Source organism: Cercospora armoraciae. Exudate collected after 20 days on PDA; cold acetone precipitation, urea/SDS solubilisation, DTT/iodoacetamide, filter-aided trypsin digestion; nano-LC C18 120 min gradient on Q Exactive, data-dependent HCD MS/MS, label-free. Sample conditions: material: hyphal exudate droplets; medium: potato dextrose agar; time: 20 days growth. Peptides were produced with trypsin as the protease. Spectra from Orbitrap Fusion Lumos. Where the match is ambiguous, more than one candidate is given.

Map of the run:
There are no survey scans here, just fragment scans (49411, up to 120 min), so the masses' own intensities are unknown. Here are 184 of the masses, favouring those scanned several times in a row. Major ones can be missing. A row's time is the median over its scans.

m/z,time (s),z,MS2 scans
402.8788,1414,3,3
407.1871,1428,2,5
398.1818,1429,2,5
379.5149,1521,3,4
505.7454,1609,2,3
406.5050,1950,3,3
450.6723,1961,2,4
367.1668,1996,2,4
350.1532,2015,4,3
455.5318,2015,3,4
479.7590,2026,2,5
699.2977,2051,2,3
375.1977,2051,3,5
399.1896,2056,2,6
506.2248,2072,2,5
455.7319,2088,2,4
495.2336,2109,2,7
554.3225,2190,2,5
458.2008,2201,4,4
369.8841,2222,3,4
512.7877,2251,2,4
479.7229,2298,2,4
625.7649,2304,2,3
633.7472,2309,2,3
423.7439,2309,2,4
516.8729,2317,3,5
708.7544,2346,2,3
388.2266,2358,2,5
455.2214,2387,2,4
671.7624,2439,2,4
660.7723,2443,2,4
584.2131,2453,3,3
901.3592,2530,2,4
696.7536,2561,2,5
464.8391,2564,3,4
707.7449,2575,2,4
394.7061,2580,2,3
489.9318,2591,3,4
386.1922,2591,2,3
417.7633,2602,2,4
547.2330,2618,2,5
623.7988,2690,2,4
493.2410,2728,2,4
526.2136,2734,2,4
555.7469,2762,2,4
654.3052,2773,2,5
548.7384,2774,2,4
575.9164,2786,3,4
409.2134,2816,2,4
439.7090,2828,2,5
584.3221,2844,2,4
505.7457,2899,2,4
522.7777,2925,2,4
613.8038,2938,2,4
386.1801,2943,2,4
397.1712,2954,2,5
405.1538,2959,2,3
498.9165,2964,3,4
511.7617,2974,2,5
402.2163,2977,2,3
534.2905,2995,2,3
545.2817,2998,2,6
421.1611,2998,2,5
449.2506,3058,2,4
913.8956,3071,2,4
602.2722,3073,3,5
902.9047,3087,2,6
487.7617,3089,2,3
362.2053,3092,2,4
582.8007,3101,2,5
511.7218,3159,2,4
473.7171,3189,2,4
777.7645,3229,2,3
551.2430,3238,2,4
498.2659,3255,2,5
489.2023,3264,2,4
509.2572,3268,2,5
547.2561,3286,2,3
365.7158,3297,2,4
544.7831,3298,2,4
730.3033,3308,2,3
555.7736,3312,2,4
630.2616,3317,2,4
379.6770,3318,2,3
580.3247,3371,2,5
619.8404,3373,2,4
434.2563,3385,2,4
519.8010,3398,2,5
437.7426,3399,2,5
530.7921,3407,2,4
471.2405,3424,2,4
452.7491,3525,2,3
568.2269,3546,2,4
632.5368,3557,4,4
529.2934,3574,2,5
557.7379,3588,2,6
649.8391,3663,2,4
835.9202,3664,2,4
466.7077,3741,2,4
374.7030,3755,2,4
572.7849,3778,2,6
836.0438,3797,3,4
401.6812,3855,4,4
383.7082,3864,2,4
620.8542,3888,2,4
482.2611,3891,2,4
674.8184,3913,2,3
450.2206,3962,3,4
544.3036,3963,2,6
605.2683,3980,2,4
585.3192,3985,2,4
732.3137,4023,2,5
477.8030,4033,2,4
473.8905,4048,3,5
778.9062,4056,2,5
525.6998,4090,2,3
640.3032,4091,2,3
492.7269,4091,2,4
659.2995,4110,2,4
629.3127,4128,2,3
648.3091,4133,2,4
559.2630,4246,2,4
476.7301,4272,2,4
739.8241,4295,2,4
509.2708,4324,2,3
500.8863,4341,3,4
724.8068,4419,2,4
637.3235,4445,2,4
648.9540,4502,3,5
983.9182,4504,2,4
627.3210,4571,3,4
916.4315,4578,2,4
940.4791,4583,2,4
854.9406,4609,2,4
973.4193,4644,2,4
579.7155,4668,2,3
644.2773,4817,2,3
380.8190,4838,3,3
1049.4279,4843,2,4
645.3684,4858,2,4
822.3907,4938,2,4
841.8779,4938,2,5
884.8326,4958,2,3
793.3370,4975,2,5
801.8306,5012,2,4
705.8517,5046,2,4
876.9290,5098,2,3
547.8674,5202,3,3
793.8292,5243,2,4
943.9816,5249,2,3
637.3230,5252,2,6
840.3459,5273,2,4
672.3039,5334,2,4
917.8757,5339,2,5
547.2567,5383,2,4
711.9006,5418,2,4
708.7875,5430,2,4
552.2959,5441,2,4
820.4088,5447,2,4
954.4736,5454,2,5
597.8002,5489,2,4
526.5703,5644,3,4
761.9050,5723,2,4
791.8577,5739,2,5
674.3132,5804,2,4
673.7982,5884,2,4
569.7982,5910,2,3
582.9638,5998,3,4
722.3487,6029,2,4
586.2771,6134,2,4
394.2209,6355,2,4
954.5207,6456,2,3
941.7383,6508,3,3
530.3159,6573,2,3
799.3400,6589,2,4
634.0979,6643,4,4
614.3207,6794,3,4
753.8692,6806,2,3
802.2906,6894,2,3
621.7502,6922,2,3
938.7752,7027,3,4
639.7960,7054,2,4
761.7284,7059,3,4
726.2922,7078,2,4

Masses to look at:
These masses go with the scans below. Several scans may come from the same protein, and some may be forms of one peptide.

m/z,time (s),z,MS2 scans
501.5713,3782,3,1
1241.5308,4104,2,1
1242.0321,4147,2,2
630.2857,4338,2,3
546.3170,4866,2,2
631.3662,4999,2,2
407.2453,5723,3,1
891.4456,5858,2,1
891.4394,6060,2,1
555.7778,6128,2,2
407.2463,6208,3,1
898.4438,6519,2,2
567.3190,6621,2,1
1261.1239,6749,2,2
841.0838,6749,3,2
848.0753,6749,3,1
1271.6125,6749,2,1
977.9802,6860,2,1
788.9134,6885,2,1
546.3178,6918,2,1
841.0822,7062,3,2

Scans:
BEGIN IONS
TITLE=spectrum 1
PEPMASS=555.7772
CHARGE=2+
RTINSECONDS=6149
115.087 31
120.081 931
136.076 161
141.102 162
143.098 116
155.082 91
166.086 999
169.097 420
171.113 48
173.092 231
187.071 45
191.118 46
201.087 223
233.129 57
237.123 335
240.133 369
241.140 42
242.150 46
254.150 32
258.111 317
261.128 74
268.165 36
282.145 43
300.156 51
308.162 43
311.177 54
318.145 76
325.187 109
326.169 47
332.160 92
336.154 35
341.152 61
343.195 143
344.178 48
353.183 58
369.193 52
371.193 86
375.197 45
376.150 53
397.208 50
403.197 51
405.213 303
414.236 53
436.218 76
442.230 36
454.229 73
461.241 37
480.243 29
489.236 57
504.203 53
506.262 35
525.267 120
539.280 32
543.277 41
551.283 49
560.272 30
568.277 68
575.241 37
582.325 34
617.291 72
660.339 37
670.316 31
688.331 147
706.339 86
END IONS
Fragment annotation: immonium F = 120.081; immonium Y = 136.076; int. PA-CO = 141.102; y1 = 166.086; int. PA = 169.097; int. GL = 171.113; a2 = 173.092; int. EG = 187.071; b2 = 201.087; y2 = 237.123; int. PAA = 240.133; int. GLA = 242.150; b3 = 258.111; int. EGL-H2O = 282.145; int. EGL = 300.156; y3 = 308.162; int. ATY-H2O = 318.145; int. YPA = 332.160; int. ATY = 336.154; a4 = 343.195; b4-H2O = 353.183; b4 = 371.193; int. YPAA = 403.197; y4 = 405.213; a5 = 414.236; b5 = 442.230; b6-H2O = 525.267; b6 = 543.277; y5 = 568.277; b7-H2O = 688.331; b7 = 706.339
Plausible peptides:
1. AEGLATYPAAF, probability 0.99
From: Glucose-methanol-choline oxidoreductase N-terminal domain-containing protein (CKM354_000878900, A0A9P3FFN3, Cercospora kikuchii)

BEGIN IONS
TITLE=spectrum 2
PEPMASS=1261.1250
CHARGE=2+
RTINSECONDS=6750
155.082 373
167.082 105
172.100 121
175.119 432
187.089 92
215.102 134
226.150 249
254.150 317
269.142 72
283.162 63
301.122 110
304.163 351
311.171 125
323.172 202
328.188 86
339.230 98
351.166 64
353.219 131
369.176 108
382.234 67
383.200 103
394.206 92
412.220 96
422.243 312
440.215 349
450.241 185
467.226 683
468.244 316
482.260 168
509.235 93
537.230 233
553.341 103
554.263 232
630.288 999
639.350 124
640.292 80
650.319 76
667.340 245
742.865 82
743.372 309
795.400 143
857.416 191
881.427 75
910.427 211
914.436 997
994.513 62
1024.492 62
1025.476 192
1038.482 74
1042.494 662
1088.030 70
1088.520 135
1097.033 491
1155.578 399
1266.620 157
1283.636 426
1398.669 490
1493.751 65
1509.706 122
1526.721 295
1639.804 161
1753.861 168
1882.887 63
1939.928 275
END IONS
Fragment annotation: int. PG = 155.082; y1 = 175.119; b2 = 215.102; int. PGV = 254.150; y2 = 304.163; int. PGVG = 311.171; b3 = 328.188; int. IYY = 440.215; y3 = 467.226; b5 = 482.260; int. NIYY = 554.263; y4 = 630.288; y5 = 743.372; y6 = 857.416; b9 = 881.427; y7 = 914.436; b10 = 994.513; y8-H2O = 1024.492; y8-NH3 = 1025.476; y8 = 1042.494; y19-H2O++ = 1088.030; y19-NH3++ = 1088.520; y19++ = 1097.033; y9 = 1155.578; y10-NH3 = 1266.620; y10 = 1283.636; y11 = 1398.669; y12-NH3 = 1509.706; y12 = 1526.721; y13 = 1639.804; y14 = 1753.861; y15 = 1882.887; y16 = 1939.928
Plausible peptides:
1. VDLPGVGENLQDQLQGNIYYER via the M+1 peak, probability 0.99
From: Glucose-methanol-choline oxidoreductase N-terminal domain-containing protein (CKM354_000878900, A0A9P3FFN3, Cercospora kikuchii)

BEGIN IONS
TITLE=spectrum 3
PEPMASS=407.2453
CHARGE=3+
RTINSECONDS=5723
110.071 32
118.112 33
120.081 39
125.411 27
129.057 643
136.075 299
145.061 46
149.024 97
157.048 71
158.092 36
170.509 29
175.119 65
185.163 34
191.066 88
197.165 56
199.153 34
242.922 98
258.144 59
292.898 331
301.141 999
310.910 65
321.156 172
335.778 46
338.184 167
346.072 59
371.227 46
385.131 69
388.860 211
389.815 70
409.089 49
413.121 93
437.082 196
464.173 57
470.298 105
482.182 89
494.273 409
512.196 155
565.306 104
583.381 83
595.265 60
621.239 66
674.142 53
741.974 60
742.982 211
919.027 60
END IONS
Fragment annotation: immonium Y = 136.075; y1-NH3 = 158.092; y1 = 175.119; b2 = 258.144; y2-NH3 = 321.156; y2 = 338.184; b4 = 470.298; y4 = 494.273; y5 = 565.306; b5 = 583.381
Plausible peptides:
1. KEVILAAGVYR via the M+1 peak, probability 0.99
From: Glucose-methanol-choline oxidoreductase N-terminal domain-containing protein (CKM354_000878900, A0A9P3FFN3, Cercospora kikuchii)

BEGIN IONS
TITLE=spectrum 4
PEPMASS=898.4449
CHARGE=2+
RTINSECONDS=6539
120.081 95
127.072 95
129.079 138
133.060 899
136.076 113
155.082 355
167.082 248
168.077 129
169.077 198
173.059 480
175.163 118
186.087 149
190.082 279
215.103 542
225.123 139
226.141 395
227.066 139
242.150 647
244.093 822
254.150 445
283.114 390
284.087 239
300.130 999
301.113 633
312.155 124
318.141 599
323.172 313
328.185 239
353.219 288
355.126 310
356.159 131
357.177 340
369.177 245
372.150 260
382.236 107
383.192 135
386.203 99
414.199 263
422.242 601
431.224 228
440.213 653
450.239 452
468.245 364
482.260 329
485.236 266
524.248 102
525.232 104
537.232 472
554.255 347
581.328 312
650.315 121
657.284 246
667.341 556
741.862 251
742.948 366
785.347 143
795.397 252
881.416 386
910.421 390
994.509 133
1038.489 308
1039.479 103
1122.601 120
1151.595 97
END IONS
Fragment annotation: y1 = 133.060; y2-NH3 = 173.059; y2 = 190.082; b2 = 215.103; int. PGV = 254.150; y3-H2O = 300.130; y3-NH3 = 301.113; y3 = 318.141; b3 = 328.185; int. ENL = 357.177; int. QDQ = 372.150; int. DLPG = 383.192; y4-NH3 = 414.199; y4 = 431.224; int. PGVGE = 440.213; b5 = 482.260; int. ENLQ = 485.236; int. PGVGEN = 554.255; b6 = 581.328; y6-NH3 = 657.284; y7-NH3 = 785.347; b10 = 994.509
Plausible peptides:
1. VDLPGVGENLQDQLQGN, probability 0.99
From: Glucose-methanol-choline oxidoreductase N-terminal domain-containing protein (CKM354_000878900, A0A9P3FFN3, Cercospora kikuchii)

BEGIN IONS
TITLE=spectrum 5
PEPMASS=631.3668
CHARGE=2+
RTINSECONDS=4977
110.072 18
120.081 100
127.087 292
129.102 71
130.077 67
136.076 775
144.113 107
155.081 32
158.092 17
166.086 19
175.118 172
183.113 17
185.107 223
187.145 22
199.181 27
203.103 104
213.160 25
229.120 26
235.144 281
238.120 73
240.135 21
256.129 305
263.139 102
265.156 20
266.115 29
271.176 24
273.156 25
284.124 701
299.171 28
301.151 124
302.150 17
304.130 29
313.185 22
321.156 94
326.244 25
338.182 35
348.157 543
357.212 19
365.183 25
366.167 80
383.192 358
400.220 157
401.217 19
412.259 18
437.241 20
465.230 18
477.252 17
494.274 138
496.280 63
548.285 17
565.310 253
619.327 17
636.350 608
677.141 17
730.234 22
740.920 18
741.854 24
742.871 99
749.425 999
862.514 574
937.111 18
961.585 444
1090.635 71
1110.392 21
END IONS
Fragment annotation: immonium Y = 136.076; a1 = 144.113; y1-NH3 = 158.092; y1 = 175.118; int. VI = 213.160; int. EV = 229.120; int. VY-CO = 235.144; int. VY = 263.139; a2 = 273.156; b2-NH3 = 284.124; int. AAGV = 299.171; b2 = 301.151; int. LAAG = 313.185; y2-NH3 = 321.156; int. VIL = 326.244; y2 = 338.182; b3-NH3 = 383.192; b3 = 400.220; y4-NH3 = 477.252; y4 = 494.274; b4-NH3 = 496.280; y5-NH3 = 548.285; y5 = 565.310; y6-NH3 = 619.327; y6 = 636.350; y7 = 749.425; y8 = 862.514; y9 = 961.585; y10 = 1090.635
Plausible peptides:
1. (carb)-KEVILAAGVYR, probability 0.85
From: Glucose-methanol-choline oxidoreductase N-terminal domain-containing protein (CKM354_000878900, A0A9P3FFN3, Cercospora kikuchii)

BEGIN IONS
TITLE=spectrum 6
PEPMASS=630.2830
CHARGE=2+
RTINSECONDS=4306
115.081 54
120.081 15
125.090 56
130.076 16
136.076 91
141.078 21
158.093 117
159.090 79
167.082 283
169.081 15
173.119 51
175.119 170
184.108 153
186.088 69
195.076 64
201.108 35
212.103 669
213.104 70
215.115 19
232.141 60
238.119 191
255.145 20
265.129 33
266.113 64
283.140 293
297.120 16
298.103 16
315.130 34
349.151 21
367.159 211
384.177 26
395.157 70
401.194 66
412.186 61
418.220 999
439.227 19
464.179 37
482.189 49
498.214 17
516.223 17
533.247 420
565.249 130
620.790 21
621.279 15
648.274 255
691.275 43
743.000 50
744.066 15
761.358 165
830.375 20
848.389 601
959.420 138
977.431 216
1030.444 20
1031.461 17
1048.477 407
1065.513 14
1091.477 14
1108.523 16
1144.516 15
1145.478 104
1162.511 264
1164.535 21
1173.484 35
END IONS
Fragment annotation: y1-NH3 = 158.093; immonium W = 159.090; y1 = 175.119; a2 = 184.108; int. NA = 186.088; b2-NH3 = 195.076; b2 = 212.103; b2 isotope = 213.104; y2-NH3 = 215.115; y2 = 232.141; a3 = 255.145; b3-H2O = 265.129; b3-NH3 = 266.113; b3 = 283.140; int. NAE-H2O = 297.120; int. NAE = 315.130; b4-NH3 = 395.157; y3-NH3 = 401.194; b4 = 412.186; y3 = 418.220; b5-NH3 = 482.189; y4-NH3 = 516.223; y4 = 533.247; p-H2O++ = 621.279; y5 = 648.274; y6 = 761.358; y7-H2O = 830.375; y7 = 848.389; y8-H2O = 959.420; y8 = 977.431; y9 = 1048.477; y10-NH3 = 1145.478; y10 = 1162.511
Plausible peptides:
1. PNAESIDDWGR, probability 0.99
From: Glucose-methanol-choline oxidoreductase N-terminal domain-containing protein (CKM354_000878900, A0A9P3FFN3, Cercospora kikuchii)

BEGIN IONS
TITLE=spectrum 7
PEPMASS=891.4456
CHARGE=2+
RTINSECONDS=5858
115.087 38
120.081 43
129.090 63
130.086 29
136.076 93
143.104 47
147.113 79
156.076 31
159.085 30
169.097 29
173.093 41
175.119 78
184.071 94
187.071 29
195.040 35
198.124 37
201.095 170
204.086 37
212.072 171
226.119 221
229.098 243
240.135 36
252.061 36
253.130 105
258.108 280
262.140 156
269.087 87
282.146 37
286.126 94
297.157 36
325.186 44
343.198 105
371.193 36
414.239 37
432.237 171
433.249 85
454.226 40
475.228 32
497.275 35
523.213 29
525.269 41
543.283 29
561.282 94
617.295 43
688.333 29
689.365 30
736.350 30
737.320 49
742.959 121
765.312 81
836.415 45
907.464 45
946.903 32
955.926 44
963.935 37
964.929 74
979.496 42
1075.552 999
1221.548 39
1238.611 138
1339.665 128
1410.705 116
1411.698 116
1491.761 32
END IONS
Fragment annotation: immonium F = 120.081; immonium Y = 136.076; a2 = 173.093; y1 = 175.119; int. PAA = 240.135; b3 = 258.108; a4 = 343.198; b4 = 371.193; y4 = 475.228; b6-H2O = 525.269; b6 = 543.283; b7-H2O = 688.333; y6 = 689.365; y7 = 836.415; y8 = 907.464; y10 = 1075.552; y11 = 1238.611; y12 = 1339.665; y13 = 1410.705; y13 isotope = 1411.698
Plausible peptides:
1. AEGLATYPAAFTINGER via the M+1 peak, probability 0.99
From: Glucose-methanol-choline oxidoreductase N-terminal domain-containing protein (CKM354_000878900, A0A9P3FFN3, Cercospora kikuchii)

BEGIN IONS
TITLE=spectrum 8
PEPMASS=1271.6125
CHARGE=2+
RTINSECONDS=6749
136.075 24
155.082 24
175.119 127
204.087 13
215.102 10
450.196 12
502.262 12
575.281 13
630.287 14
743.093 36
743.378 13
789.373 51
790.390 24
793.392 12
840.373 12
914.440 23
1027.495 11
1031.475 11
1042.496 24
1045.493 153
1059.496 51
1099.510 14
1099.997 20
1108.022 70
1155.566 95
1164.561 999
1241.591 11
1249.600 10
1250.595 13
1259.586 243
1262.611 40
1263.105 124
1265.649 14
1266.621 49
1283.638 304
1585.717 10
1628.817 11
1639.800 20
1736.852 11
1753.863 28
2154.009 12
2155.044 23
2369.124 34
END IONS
Fragment annotation: immonium Y = 136.075; int. PG = 155.082; y1 = 175.119; b2 = 215.102; y3-NH3 = 450.196; y4 = 630.287; y5 = 743.378; b8 = 789.373; y7 = 914.440; y8 = 1042.496; y18++ = 1059.496; y19-NH3++ = 1099.510; y19++ = 1108.022; y9 = 1155.566; y20++ = 1164.561; b12 = 1259.586; p-H2O++ = 1262.611; p-NH3++ = 1263.105; y10-NH3 = 1266.621; y10 = 1283.638; y13 = 1639.800; y14 = 1753.863
Plausible peptides:
1. VDLPGVGENLQDQLQGNIYYER and a sodium ion in place of a proton (+21.982 Da), position not fixed by the fragments, probability 0.90
From: Glucose-methanol-choline oxidoreductase N-terminal domain-containing protein (CKM354_000878900, A0A9P3FFN3, Cercospora kikuchii)

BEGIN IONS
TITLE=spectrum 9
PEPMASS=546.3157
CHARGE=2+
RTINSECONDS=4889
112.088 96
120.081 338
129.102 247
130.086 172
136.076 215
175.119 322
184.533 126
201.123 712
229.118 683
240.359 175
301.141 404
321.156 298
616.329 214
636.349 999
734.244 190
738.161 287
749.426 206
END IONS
Fragment annotation: immonium R-NH3 = 112.088; immonium Y = 136.076; y1 = 175.119; a2 = 201.123; b2 = 229.118; y2-NH3 = 321.156; y6 = 636.349; y7 = 749.426
Plausible peptides:
1. EVILAAGVYR via the M+1 peak, probability 0.75
From: Glucose-methanol-choline oxidoreductase N-terminal domain-containing protein (CKM354_000878900, A0A9P3FFN3, Cercospora kikuchii), if the peptide is right

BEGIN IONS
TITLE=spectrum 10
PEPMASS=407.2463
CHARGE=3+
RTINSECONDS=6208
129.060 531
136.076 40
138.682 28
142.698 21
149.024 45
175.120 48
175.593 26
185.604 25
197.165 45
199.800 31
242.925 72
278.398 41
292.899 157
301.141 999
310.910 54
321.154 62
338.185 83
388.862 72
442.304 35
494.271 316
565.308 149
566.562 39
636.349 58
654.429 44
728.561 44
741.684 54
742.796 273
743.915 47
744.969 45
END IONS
Fragment annotation: immonium Y = 136.076; y1 = 175.120; y2-NH3 = 321.154; y2 = 338.185; y4 = 494.271; y5 = 565.308; y6 = 636.349; b6 = 654.429
Plausible peptides:
1. KEVILAAGVYR via the M+1 peak, probability 0.99
From: Glucose-methanol-choline oxidoreductase N-terminal domain-containing protein (CKM354_000878900, A0A9P3FFN3, Cercospora kikuchii)

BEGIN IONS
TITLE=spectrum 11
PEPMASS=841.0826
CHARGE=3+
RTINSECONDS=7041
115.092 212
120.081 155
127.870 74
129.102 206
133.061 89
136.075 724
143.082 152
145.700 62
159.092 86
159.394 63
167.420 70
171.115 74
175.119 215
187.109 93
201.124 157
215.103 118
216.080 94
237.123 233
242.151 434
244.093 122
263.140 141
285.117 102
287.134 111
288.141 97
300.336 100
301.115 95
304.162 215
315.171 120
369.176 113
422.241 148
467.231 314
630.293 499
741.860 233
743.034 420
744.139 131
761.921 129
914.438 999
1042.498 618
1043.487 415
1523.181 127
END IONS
Fragment annotation: immonium Y = 136.075; y1 = 175.119; a2 = 187.109; b2 = 215.103; int. LQ = 242.151; int. EN = 244.093; y2-NH3 = 287.134; int. GEN = 301.115; y2 = 304.162; y3 = 467.231; y4 = 630.293; y7 = 914.438; y8 = 1042.498
Plausible peptides:
1. VDLPGVGENLQDQLQGNIYYER via the M+1 peak, probability 0.85
From: Glucose-methanol-choline oxidoreductase N-terminal domain-containing protein (CKM354_000878900, A0A9P3FFN3, Cercospora kikuchii)

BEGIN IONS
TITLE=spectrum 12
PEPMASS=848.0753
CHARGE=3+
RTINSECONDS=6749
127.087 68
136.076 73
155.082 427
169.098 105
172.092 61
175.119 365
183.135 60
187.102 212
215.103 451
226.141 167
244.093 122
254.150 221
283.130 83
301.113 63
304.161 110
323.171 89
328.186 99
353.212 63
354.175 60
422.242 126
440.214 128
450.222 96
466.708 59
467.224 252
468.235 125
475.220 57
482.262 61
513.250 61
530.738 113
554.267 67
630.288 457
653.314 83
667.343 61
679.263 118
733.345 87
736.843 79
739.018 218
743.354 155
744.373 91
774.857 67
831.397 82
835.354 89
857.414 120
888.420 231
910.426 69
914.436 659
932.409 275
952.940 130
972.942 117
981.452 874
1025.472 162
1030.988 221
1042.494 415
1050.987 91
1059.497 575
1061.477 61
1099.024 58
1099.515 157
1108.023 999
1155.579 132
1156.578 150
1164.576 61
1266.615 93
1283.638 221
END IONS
The same neutral mass as scan 8, in a different charge state and at about the same time. A modification may sit on another residue here, which would move the fragments between the two sites. Recurring here: that scan's y4, y7, y8, y9, y10, y18++, y19++ and y20++.
Fragment annotation: int. PG-CO = 127.087; immonium Y = 136.076; int. PG = 155.082; y1 = 175.119; b2 = 215.103; int. EN = 244.093; int. PGV = 254.150; int. GEN = 301.113; y2 = 304.161; b3 = 328.186; int. PGVGE = 440.214; y3 = 467.224; b5 = 482.262; y4 = 630.288; y19+++ = 739.018; y12++ = 774.857; y13++ = 831.397; y6 = 857.414; y14++ = 888.420; y7 = 914.436; y15++ = 952.940; y16-NH3++ = 972.942; y16++ = 981.452; y8-NH3 = 1025.472; y17++ = 1030.988; y8 = 1042.494; y18-NH3++ = 1050.987; y18++ = 1059.497; y19-H2O++ = 1099.024; y19-NH3++ = 1099.515; y19++ = 1108.023; y9 = 1155.579; y9 isotope = 1156.578; y20++ = 1164.576; y10-NH3 = 1266.615; y10 = 1283.638
Plausible peptides:
1. VDLPGVGENLQDQLQGNIYYER with a sodium ion in place of a proton (+21.982 Da); the site is not settled, probability 0.90
From: Glucose-methanol-choline oxidoreductase N-terminal domain-containing protein (CKM354_000878900, A0A9P3FFN3, Cercospora kikuchii)

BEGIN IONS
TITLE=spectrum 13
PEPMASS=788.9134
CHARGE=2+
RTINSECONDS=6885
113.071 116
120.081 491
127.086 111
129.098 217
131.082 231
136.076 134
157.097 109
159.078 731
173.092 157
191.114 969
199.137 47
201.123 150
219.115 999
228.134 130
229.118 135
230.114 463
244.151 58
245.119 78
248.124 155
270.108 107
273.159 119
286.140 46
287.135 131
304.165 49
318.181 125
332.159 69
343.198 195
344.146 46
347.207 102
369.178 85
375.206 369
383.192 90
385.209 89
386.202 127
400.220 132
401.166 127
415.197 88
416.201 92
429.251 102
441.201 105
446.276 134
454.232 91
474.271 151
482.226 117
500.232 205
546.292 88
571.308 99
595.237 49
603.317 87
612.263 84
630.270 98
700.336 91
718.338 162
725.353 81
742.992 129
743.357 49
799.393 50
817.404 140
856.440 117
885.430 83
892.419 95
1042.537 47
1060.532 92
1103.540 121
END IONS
Fragment annotation: b4-NH3 = 441.201; b5 = 571.308; y7 = 892.419
Plausible peptides:
1. TNLELLDETVC(cam)LR via the M+1 peak, probability 0.30
From: Glucose-methanol-choline oxidoreductase N-terminal domain-containing protein (CKM354_000878900, A0A9P3FFN3, Cercospora kikuchii), if the peptide is right

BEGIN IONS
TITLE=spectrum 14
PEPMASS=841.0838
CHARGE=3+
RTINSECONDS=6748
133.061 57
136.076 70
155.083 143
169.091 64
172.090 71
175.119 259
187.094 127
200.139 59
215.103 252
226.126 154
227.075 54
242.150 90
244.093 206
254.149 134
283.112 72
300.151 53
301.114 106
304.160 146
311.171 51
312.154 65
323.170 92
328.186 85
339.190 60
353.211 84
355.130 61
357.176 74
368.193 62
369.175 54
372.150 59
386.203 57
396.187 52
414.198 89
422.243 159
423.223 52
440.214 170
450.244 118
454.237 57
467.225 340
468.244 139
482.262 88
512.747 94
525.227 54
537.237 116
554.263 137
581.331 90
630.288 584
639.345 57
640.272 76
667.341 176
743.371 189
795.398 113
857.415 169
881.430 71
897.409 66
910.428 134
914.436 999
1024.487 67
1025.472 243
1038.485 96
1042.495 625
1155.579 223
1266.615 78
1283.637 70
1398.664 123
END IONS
Fragment annotation: immonium Y = 136.076; int. PG = 155.083; y1 = 175.119; b2 = 215.103; int. LQ = 242.150; int. EN = 244.093; int. PGV = 254.149; int. GEN = 301.114; y2 = 304.160; int. PGVG = 311.171; b3 = 328.186; int. ENL = 357.176; int. QDQ = 372.150; int. GENL = 414.198; int. PGVGE = 440.214; y3 = 467.225; b5 = 482.262; y8-H2O++ = 512.747; int. NIYY = 554.263; b6 = 581.331; y4 = 630.288; y5 = 743.371; y6 = 857.415; b9 = 881.430; y7-NH3 = 897.409; y7 = 914.436; y8-H2O = 1024.487; y8-NH3 = 1025.472; y8 = 1042.495; y9 = 1155.579; y10-NH3 = 1266.615; y10 = 1283.637; y11 = 1398.664
Plausible peptides:
1. VDLPGVGENLQDQLQGNIYYER via the M+1 peak, probability 0.99
From: Glucose-methanol-choline oxidoreductase N-terminal domain-containing protein (CKM354_000878900, A0A9P3FFN3, Cercospora kikuchii)

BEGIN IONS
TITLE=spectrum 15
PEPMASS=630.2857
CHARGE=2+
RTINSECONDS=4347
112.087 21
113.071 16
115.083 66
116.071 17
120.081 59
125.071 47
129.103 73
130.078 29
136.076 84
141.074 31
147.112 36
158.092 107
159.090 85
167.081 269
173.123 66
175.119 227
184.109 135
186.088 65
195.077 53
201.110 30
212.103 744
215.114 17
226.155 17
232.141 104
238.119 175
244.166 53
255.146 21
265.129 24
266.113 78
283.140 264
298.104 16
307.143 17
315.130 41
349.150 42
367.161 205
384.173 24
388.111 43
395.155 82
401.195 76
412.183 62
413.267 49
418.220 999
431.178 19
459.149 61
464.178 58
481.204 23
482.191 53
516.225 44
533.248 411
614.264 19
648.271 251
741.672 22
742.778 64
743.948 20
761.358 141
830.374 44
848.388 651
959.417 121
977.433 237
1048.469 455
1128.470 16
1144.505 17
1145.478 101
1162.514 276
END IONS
Same precursor as scan 6. Recurring here: scan 6's y3, y4, y5, y6, y7, y8, y9 and y10.
Fragment annotation: immonium R-NH3 = 112.087; y1-NH3 = 158.092; immonium W = 159.090; y1 = 175.119; a2 = 184.109; int. NA = 186.088; b2-NH3 = 195.077; b2 = 212.103; y2-NH3 = 215.114; y2 = 232.141; a3 = 255.146; b3-H2O = 265.129; b3-NH3 = 266.113; b3 = 283.140; int. NAE = 315.130; b4-NH3 = 395.155; y3-NH3 = 401.195; b4 = 412.183; y3 = 418.220; int. SIDD = 431.178; b5-H2O = 481.204; b5-NH3 = 482.191; y4-NH3 = 516.225; y4 = 533.248; y5 = 648.271; y6 = 761.358; y7-H2O = 830.374; y7 = 848.388; y8-H2O = 959.417; y8 = 977.433; y9 = 1048.469; y10-H2O = 1144.505; y10-NH3 = 1145.478; y10 = 1162.514
Plausible peptides:
1. PNAESIDDWGR, probability 0.99
From: Glucose-methanol-choline oxidoreductase N-terminal domain-containing protein (CKM354_000878900, A0A9P3FFN3, Cercospora kikuchii)

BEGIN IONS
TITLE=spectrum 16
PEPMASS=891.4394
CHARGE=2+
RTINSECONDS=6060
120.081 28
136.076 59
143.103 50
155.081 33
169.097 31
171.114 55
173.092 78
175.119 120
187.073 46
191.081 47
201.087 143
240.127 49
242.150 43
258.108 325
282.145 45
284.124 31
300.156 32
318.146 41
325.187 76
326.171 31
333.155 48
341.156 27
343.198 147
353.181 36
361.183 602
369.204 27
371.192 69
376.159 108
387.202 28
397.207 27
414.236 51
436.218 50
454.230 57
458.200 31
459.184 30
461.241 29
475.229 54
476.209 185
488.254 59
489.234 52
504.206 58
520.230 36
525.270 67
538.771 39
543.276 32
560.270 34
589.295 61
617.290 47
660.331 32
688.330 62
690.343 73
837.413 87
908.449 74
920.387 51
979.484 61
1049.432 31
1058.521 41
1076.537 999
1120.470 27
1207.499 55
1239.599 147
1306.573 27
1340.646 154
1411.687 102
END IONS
Compared with scan 1, the neutral mass is about 671.32 Da heavier. The peaks in common include that scan's b2, b3, b4 and b6. Shifted by that mass: that scan's y1 to 837.413 (y7 here), y2 to 908.449 (y8 here), y3 to 979.484 (y9 here), y4 to 1076.537 (y10 here), y5 to 1239.599 (y11 here).
Fragment annotation: immonium F = 120.081; immonium Y = 136.076; int. PA = 169.097; int. GL = 171.114; a2 = 173.092; y1 = 175.119; int. EG = 187.073; b2 = 201.087; int. GLA = 242.150; b3 = 258.108; int. EGL-H2O = 282.145; int. EGL = 300.156; a4 = 343.198; b4-H2O = 353.181; y3 = 361.183; b4 = 371.192; int. PAAF = 387.202; y4-H2O = 458.200; y4-NH3 = 459.184; y4 = 476.209; b6-H2O = 525.270; y10++ = 538.771; b6 = 543.276; y5 = 589.295; b7-H2O = 688.330; y6 = 690.343; y7 = 837.413; y8 = 908.449; y9 = 979.484; y10-H2O = 1058.521; y10 = 1076.537; y11 = 1239.599; y12 = 1340.646; y13 = 1411.687
Plausible peptides:
1. AEGLATYPAAFTIN(deam)GER, probability 0.99
From: Glucose-methanol-choline oxidoreductase N-terminal domain-containing protein (CKM354_000878900, A0A9P3FFN3, Cercospora kikuchii)

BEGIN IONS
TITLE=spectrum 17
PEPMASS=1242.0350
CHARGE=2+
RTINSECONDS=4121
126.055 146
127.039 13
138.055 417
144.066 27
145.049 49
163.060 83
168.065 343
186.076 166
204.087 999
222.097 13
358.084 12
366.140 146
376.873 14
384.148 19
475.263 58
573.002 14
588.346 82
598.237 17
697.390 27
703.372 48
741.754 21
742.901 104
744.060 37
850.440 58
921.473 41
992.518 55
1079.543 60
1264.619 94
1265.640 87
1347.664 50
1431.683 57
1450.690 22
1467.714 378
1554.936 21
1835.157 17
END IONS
Fragment annotation: ox HexNAc fragment = 138.055; ox HexNAc fragment = 144.066; ox HexNAc-2H2O = 168.065; ox HexNAc-H2O = 186.076; ox HexNAc = 204.087; ox HexHexNAc = 366.140; y4 = 475.263; y5 = 588.346; y6 = 703.372; y7 = 850.440; y8 = 921.473; y9 = 992.518; y10 = 1079.543; Y0 = 1264.619; Y1 = 1467.714
Plausible peptides:
1. N(HexNAc2Hex5)ASAAFDISVNR via the M+2 peak, probability 0.90
From: Glucose-methanol-choline oxidoreductase N-terminal domain-containing protein (CKM354_000878900, A0A9P3FFN3, Cercospora kikuchii)

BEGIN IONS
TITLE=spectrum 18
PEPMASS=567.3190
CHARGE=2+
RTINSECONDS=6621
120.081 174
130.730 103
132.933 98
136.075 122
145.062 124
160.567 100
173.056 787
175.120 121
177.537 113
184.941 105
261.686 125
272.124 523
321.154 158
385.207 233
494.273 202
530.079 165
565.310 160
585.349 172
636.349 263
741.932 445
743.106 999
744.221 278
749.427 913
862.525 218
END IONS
Compared with scan 5, this peptide measures about 128.10 Da lighter. Recurring here: scan 5's y1, y4, y5, y6, y7 and y8. Shifted by that mass: scan 5's b2 to 173.056 (b1 here), b3 to 272.124 (b2 here).
Fragment annotation: immonium Y = 136.075; a1 = 145.062; b1 = 173.056; y1 = 175.120; b2 = 272.124; y2-NH3 = 321.154; b3 = 385.207; y4 = 494.273; y5 = 565.310; y6 = 636.349; y7 = 749.427; y8 = 862.525
Plausible peptides:
1. (carb)-EVILAAGVYR, probability 0.90
From: Glucose-methanol-choline oxidoreductase N-terminal domain-containing protein (CKM354_000878900, A0A9P3FFN3, Cercospora kikuchii)

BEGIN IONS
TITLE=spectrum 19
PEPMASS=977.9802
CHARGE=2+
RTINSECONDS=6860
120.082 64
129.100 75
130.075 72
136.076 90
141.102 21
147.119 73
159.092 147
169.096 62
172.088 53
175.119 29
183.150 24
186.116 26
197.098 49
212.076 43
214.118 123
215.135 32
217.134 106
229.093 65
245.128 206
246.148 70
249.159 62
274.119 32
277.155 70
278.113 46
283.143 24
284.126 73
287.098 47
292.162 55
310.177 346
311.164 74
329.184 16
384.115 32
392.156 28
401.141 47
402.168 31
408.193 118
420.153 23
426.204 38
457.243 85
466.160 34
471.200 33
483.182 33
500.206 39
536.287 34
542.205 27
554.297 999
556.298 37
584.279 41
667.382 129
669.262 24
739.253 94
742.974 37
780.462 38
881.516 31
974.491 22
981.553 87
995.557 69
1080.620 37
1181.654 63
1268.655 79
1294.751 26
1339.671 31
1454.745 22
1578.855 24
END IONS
Fragment annotation: immonium F = 120.082; immonium Y = 136.076; immonium W = 159.092; b2 = 214.118; int. PF-CO = 217.134; int. PF = 245.128; int. WS = 274.119; int. NDG = 287.098; y2 = 310.177; int. NTL = 329.184; int. PFY = 408.193; y3 = 457.243; b5-H2O = 483.182; y4-H2O = 536.287; y4 = 554.297; y5 = 667.382; b6-H2O = 669.262; y6 = 780.462; y7 = 881.516; y8 = 995.557; y10 = 1268.655; y11 = 1454.745
Plausible peptides:
1. VNDGDWSWNTLLPFYK, probability 0.90
From: Glucose-methanol-choline oxidoreductase N-terminal domain-containing protein (CKM354_000878900, A0A9P3FFN3, Cercospora kikuchii)

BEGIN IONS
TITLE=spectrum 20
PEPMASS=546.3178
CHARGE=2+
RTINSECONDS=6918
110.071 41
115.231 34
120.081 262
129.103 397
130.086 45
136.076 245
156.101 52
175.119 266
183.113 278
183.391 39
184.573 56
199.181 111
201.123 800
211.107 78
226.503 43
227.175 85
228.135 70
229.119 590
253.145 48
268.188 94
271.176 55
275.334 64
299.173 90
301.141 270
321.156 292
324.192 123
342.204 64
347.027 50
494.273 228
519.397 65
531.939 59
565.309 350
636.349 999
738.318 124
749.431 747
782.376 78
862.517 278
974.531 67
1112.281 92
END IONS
Fragment annotation: immonium Y = 136.076; y1 = 175.119; int. IL-CO = 199.181; a2 = 201.123; b2-H2O = 211.107; int. IL = 227.175; int. AGV = 228.135; b2 = 229.119; int. AAGV = 299.173; y2-NH3 = 321.156; b3-H2O = 324.192; b3 = 342.204; y4 = 494.273; y5 = 565.309; y6 = 636.349; y7 = 749.431; y8 = 862.517
Plausible peptides:
1. EVILAAGVYR via the M+1 peak, probability 0.99
From: Glucose-methanol-choline oxidoreductase N-terminal domain-containing protein (CKM354_000878900, A0A9P3FFN3, Cercospora kikuchii)

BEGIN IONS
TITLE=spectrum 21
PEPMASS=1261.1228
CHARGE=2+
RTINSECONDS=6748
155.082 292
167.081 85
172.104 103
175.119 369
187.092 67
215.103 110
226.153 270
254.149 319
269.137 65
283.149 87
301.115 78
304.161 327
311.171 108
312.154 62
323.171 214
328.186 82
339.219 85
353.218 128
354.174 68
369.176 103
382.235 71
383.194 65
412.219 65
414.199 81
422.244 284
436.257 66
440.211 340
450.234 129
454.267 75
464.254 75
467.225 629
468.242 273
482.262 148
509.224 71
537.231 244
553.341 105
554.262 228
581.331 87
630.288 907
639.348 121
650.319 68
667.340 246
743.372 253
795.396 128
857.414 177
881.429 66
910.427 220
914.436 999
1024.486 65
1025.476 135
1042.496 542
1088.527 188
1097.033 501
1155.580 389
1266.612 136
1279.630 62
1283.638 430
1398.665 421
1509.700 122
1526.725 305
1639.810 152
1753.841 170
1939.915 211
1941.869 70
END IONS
Fragment annotation: int. PG = 155.082; y1 = 175.119; b2 = 215.103; int. PGV = 254.149; int. GEN = 301.115; y2 = 304.161; int. PGVG = 311.171; b3 = 328.186; int. DLPG = 383.194; int. GENL = 414.199; int. PGVGE = 440.211; a5 = 454.267; b5-H2O = 464.254; y3 = 467.225; b5 = 482.262; int. NIYY = 554.262; b6 = 581.331; y4 = 630.288; y5 = 743.372; y6 = 857.414; b9 = 881.429; y7 = 914.436; y8-H2O = 1024.486; y8-NH3 = 1025.476; y8 = 1042.496; y19-NH3++ = 1088.527; y19++ = 1097.033; y9 = 1155.580; y10-NH3 = 1266.612; y10 = 1283.638; y11 = 1398.665; y12-NH3 = 1509.700; y12 = 1526.725; y13 = 1639.810; y14 = 1753.841; y16 = 1939.915
Plausible peptides:
1. VDLPGVGENLQDQLQGNIYYER via the M+1 peak, probability 0.99
From: Glucose-methanol-choline oxidoreductase N-terminal domain-containing protein (CKM354_000878900, A0A9P3FFN3, Cercospora kikuchii)

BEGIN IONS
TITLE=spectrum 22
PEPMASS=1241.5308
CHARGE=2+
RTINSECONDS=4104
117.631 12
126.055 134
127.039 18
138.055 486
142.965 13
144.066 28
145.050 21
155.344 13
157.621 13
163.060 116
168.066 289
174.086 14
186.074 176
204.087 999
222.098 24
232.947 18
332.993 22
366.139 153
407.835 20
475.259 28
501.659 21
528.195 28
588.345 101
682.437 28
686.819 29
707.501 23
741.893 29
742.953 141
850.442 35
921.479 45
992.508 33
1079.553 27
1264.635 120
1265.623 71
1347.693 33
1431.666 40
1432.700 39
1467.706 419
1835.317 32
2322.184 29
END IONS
Fragment annotation: ox HexNAc fragment = 138.055; ox HexNAc fragment = 144.066; ox HexNAc-2H2O = 168.066; ox HexNAc-H2O = 186.074; ox HexNAc = 204.087; ox HexHexNAc = 366.139; y4 = 475.259; ox Hex2HexNAc = 528.195; y5 = 588.345; y7 = 850.442; y8 = 921.479; y9 = 992.508; y10 = 1079.553; Y0 = 1264.635; Y1 = 1467.706
Plausible peptides:
1. N(HexNAc2Hex5)ASAAFDISVNR via the M+1 peak, probability 0.90
From: Glucose-methanol-choline oxidoreductase N-terminal domain-containing protein (CKM354_000878900, A0A9P3FFN3, Cercospora kikuchii)

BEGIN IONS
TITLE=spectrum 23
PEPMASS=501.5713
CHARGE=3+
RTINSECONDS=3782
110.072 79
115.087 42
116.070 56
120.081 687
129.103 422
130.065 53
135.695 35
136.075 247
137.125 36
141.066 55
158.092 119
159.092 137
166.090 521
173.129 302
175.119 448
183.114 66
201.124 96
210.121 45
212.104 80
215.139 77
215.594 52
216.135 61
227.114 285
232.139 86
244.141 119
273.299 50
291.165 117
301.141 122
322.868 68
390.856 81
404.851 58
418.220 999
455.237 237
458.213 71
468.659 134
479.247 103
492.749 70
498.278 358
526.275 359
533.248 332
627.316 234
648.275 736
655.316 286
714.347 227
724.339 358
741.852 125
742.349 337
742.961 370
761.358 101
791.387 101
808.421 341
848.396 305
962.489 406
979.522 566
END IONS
Compared with scan 15, the neutral mass is about 243.14 Da heavier. Recurring here: that scan's y1, y2, y3, y4, y5, y6 and y7. Shifted by that mass: that scan's b2 to 455.237 (b4 here), b3 to 526.275 (b5 here), b4 to 655.316 (b6 here).
Fragment annotation: y1-NH3 = 158.092; immonium W = 159.092; int. SI-CO = 173.129; y1 = 175.119; int. SI-H2O = 183.114; int. SI = 201.124; int. PN = 212.104; b2-NH3 = 227.114; y2 = 232.139; b2 = 244.141; y3 = 418.220; b4 = 455.237; a5 = 498.278; b5 = 526.275; y4 = 533.248; y5 = 648.275; b6 = 655.316; b7-H2O = 724.339; b7 = 742.349; y6 = 761.358; y7 = 848.396
Plausible peptides:
1. SRPNAESIDDWGR, probability 0.99
From: Glucose-methanol-choline oxidoreductase N-terminal domain-containing protein (CKM354_000878900, A0A9P3FFN3, Cercospora kikuchii)

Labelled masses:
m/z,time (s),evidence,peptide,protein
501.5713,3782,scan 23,SRPNAESIDDWGR,Glucose-methanol-choline oxidoreductase N-terminal domain-containing protein (A0A9P3FFN3)
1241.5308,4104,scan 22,N(HexNAc2Hex5)ASAAFDISVNR via the M+1 peak,Glucose-methanol-choline oxidoreductase N-terminal domain-containing protein (A0A9P3FFN3)
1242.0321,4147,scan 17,N(HexNAc2Hex5)ASAAFDISVNR via the M+2 peak,Glucose-methanol-choline oxidoreductase N-terminal domain-containing protein (A0A9P3FFN3)
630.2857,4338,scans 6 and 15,PNAESIDDWGR,Glucose-methanol-choline oxidoreductase N-terminal domain-containing protein (A0A9P3FFN3)
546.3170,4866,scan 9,EVILAAGVYR via the M+1 peak (uncertain),"Glucose-methanol-choline oxidoreductase N-terminal domain-containing protein (A0A9P3FFN3), if the peptide is right"
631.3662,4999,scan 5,(carb)-KEVILAAGVYR,Glucose-methanol-choline oxidoreductase N-terminal domain-containing protein (A0A9P3FFN3)
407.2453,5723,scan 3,KEVILAAGVYR via the M+1 peak,Glucose-methanol-choline oxidoreductase N-terminal domain-containing protein (A0A9P3FFN3)
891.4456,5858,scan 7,AEGLATYPAAFTINGER via the M+1 peak,Glucose-methanol-choline oxidoreductase N-terminal domain-containing protein (A0A9P3FFN3)
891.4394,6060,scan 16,AEGLATYPAAFTIN(deam)GER,Glucose-methanol-choline oxidoreductase N-terminal domain-containing protein (A0A9P3FFN3)
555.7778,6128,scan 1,AEGLATYPAAF,Glucose-methanol-choline oxidoreductase N-terminal domain-containing protein (A0A9P3FFN3)
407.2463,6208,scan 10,KEVILAAGVYR via the M+1 peak,Glucose-methanol-choline oxidoreductase N-terminal domain-containing protein (A0A9P3FFN3)
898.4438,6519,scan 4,VDLPGVGENLQDQLQGN,Glucose-methanol-choline oxidoreductase N-terminal domain-containing protein (A0A9P3FFN3)
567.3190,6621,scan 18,(carb)-EVILAAGVYR,Glucose-methanol-choline oxidoreductase N-terminal domain-containing protein (A0A9P3FFN3)
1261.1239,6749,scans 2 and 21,VDLPGVGENLQDQLQGNIYYER via the M+1 peak,Glucose-methanol-choline oxidoreductase N-terminal domain-containing protein (A0A9P3FFN3)
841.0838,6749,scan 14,VDLPGVGENLQDQLQGNIYYER via the M+1 peak,Glucose-methanol-choline oxidoreductase N-terminal domain-containing protein (A0A9P3FFN3)
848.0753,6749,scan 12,"VDLPGVGENLQDQLQGNIYYER and a sodium ion in place of a proton (+21.982 Da), position not fixed by the fragments",Glucose-methanol-choline oxidoreductase N-terminal domain-containing protein (A0A9P3FFN3)
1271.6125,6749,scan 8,VDLPGVGENLQDQLQGNIYYER with a sodium ion in place of a proton (+21.982 Da) (unlocalised),Glucose-methanol-choline oxidoreductase N-terminal domain-containing protein (A0A9P3FFN3)
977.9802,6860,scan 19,VNDGDWSWNTLLPFYK,Glucose-methanol-choline oxidoreductase N-terminal domain-containing protein (A0A9P3FFN3)
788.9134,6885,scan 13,TNLELLDETVC(cam)LR via the M+1 peak (only a guess),"Glucose-methanol-choline oxidoreductase N-terminal domain-containing protein (A0A9P3FFN3), if the peptide is right"
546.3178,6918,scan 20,EVILAAGVYR via the M+1 peak,Glucose-methanol-choline oxidoreductase N-terminal domain-containing protein (A0A9P3FFN3)
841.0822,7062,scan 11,VDLPGVGENLQDQLQGNIYYER via the M+1 peak,Glucose-methanol-choline oxidoreductase N-terminal domain-containing protein (A0A9P3FFN3)

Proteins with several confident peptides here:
- Scans 1, 2, 3, 4, 5, 6, 7, 8, 10, 11, 12, 14, 15, 16, 17, 18, 19, 20, 21, 22 and 23: 10 peptides of Glucose-methanol-choline oxidoreductase N-terminal domain-containing protein (CKM354_000878900, A0A9P3FFN3, Cercospora kikuchii). These scans cover residues 99-127, 175-186, 193-209, 273-283 and 308-329 of its 589 residues. Scans 9 and 13 may belong here too.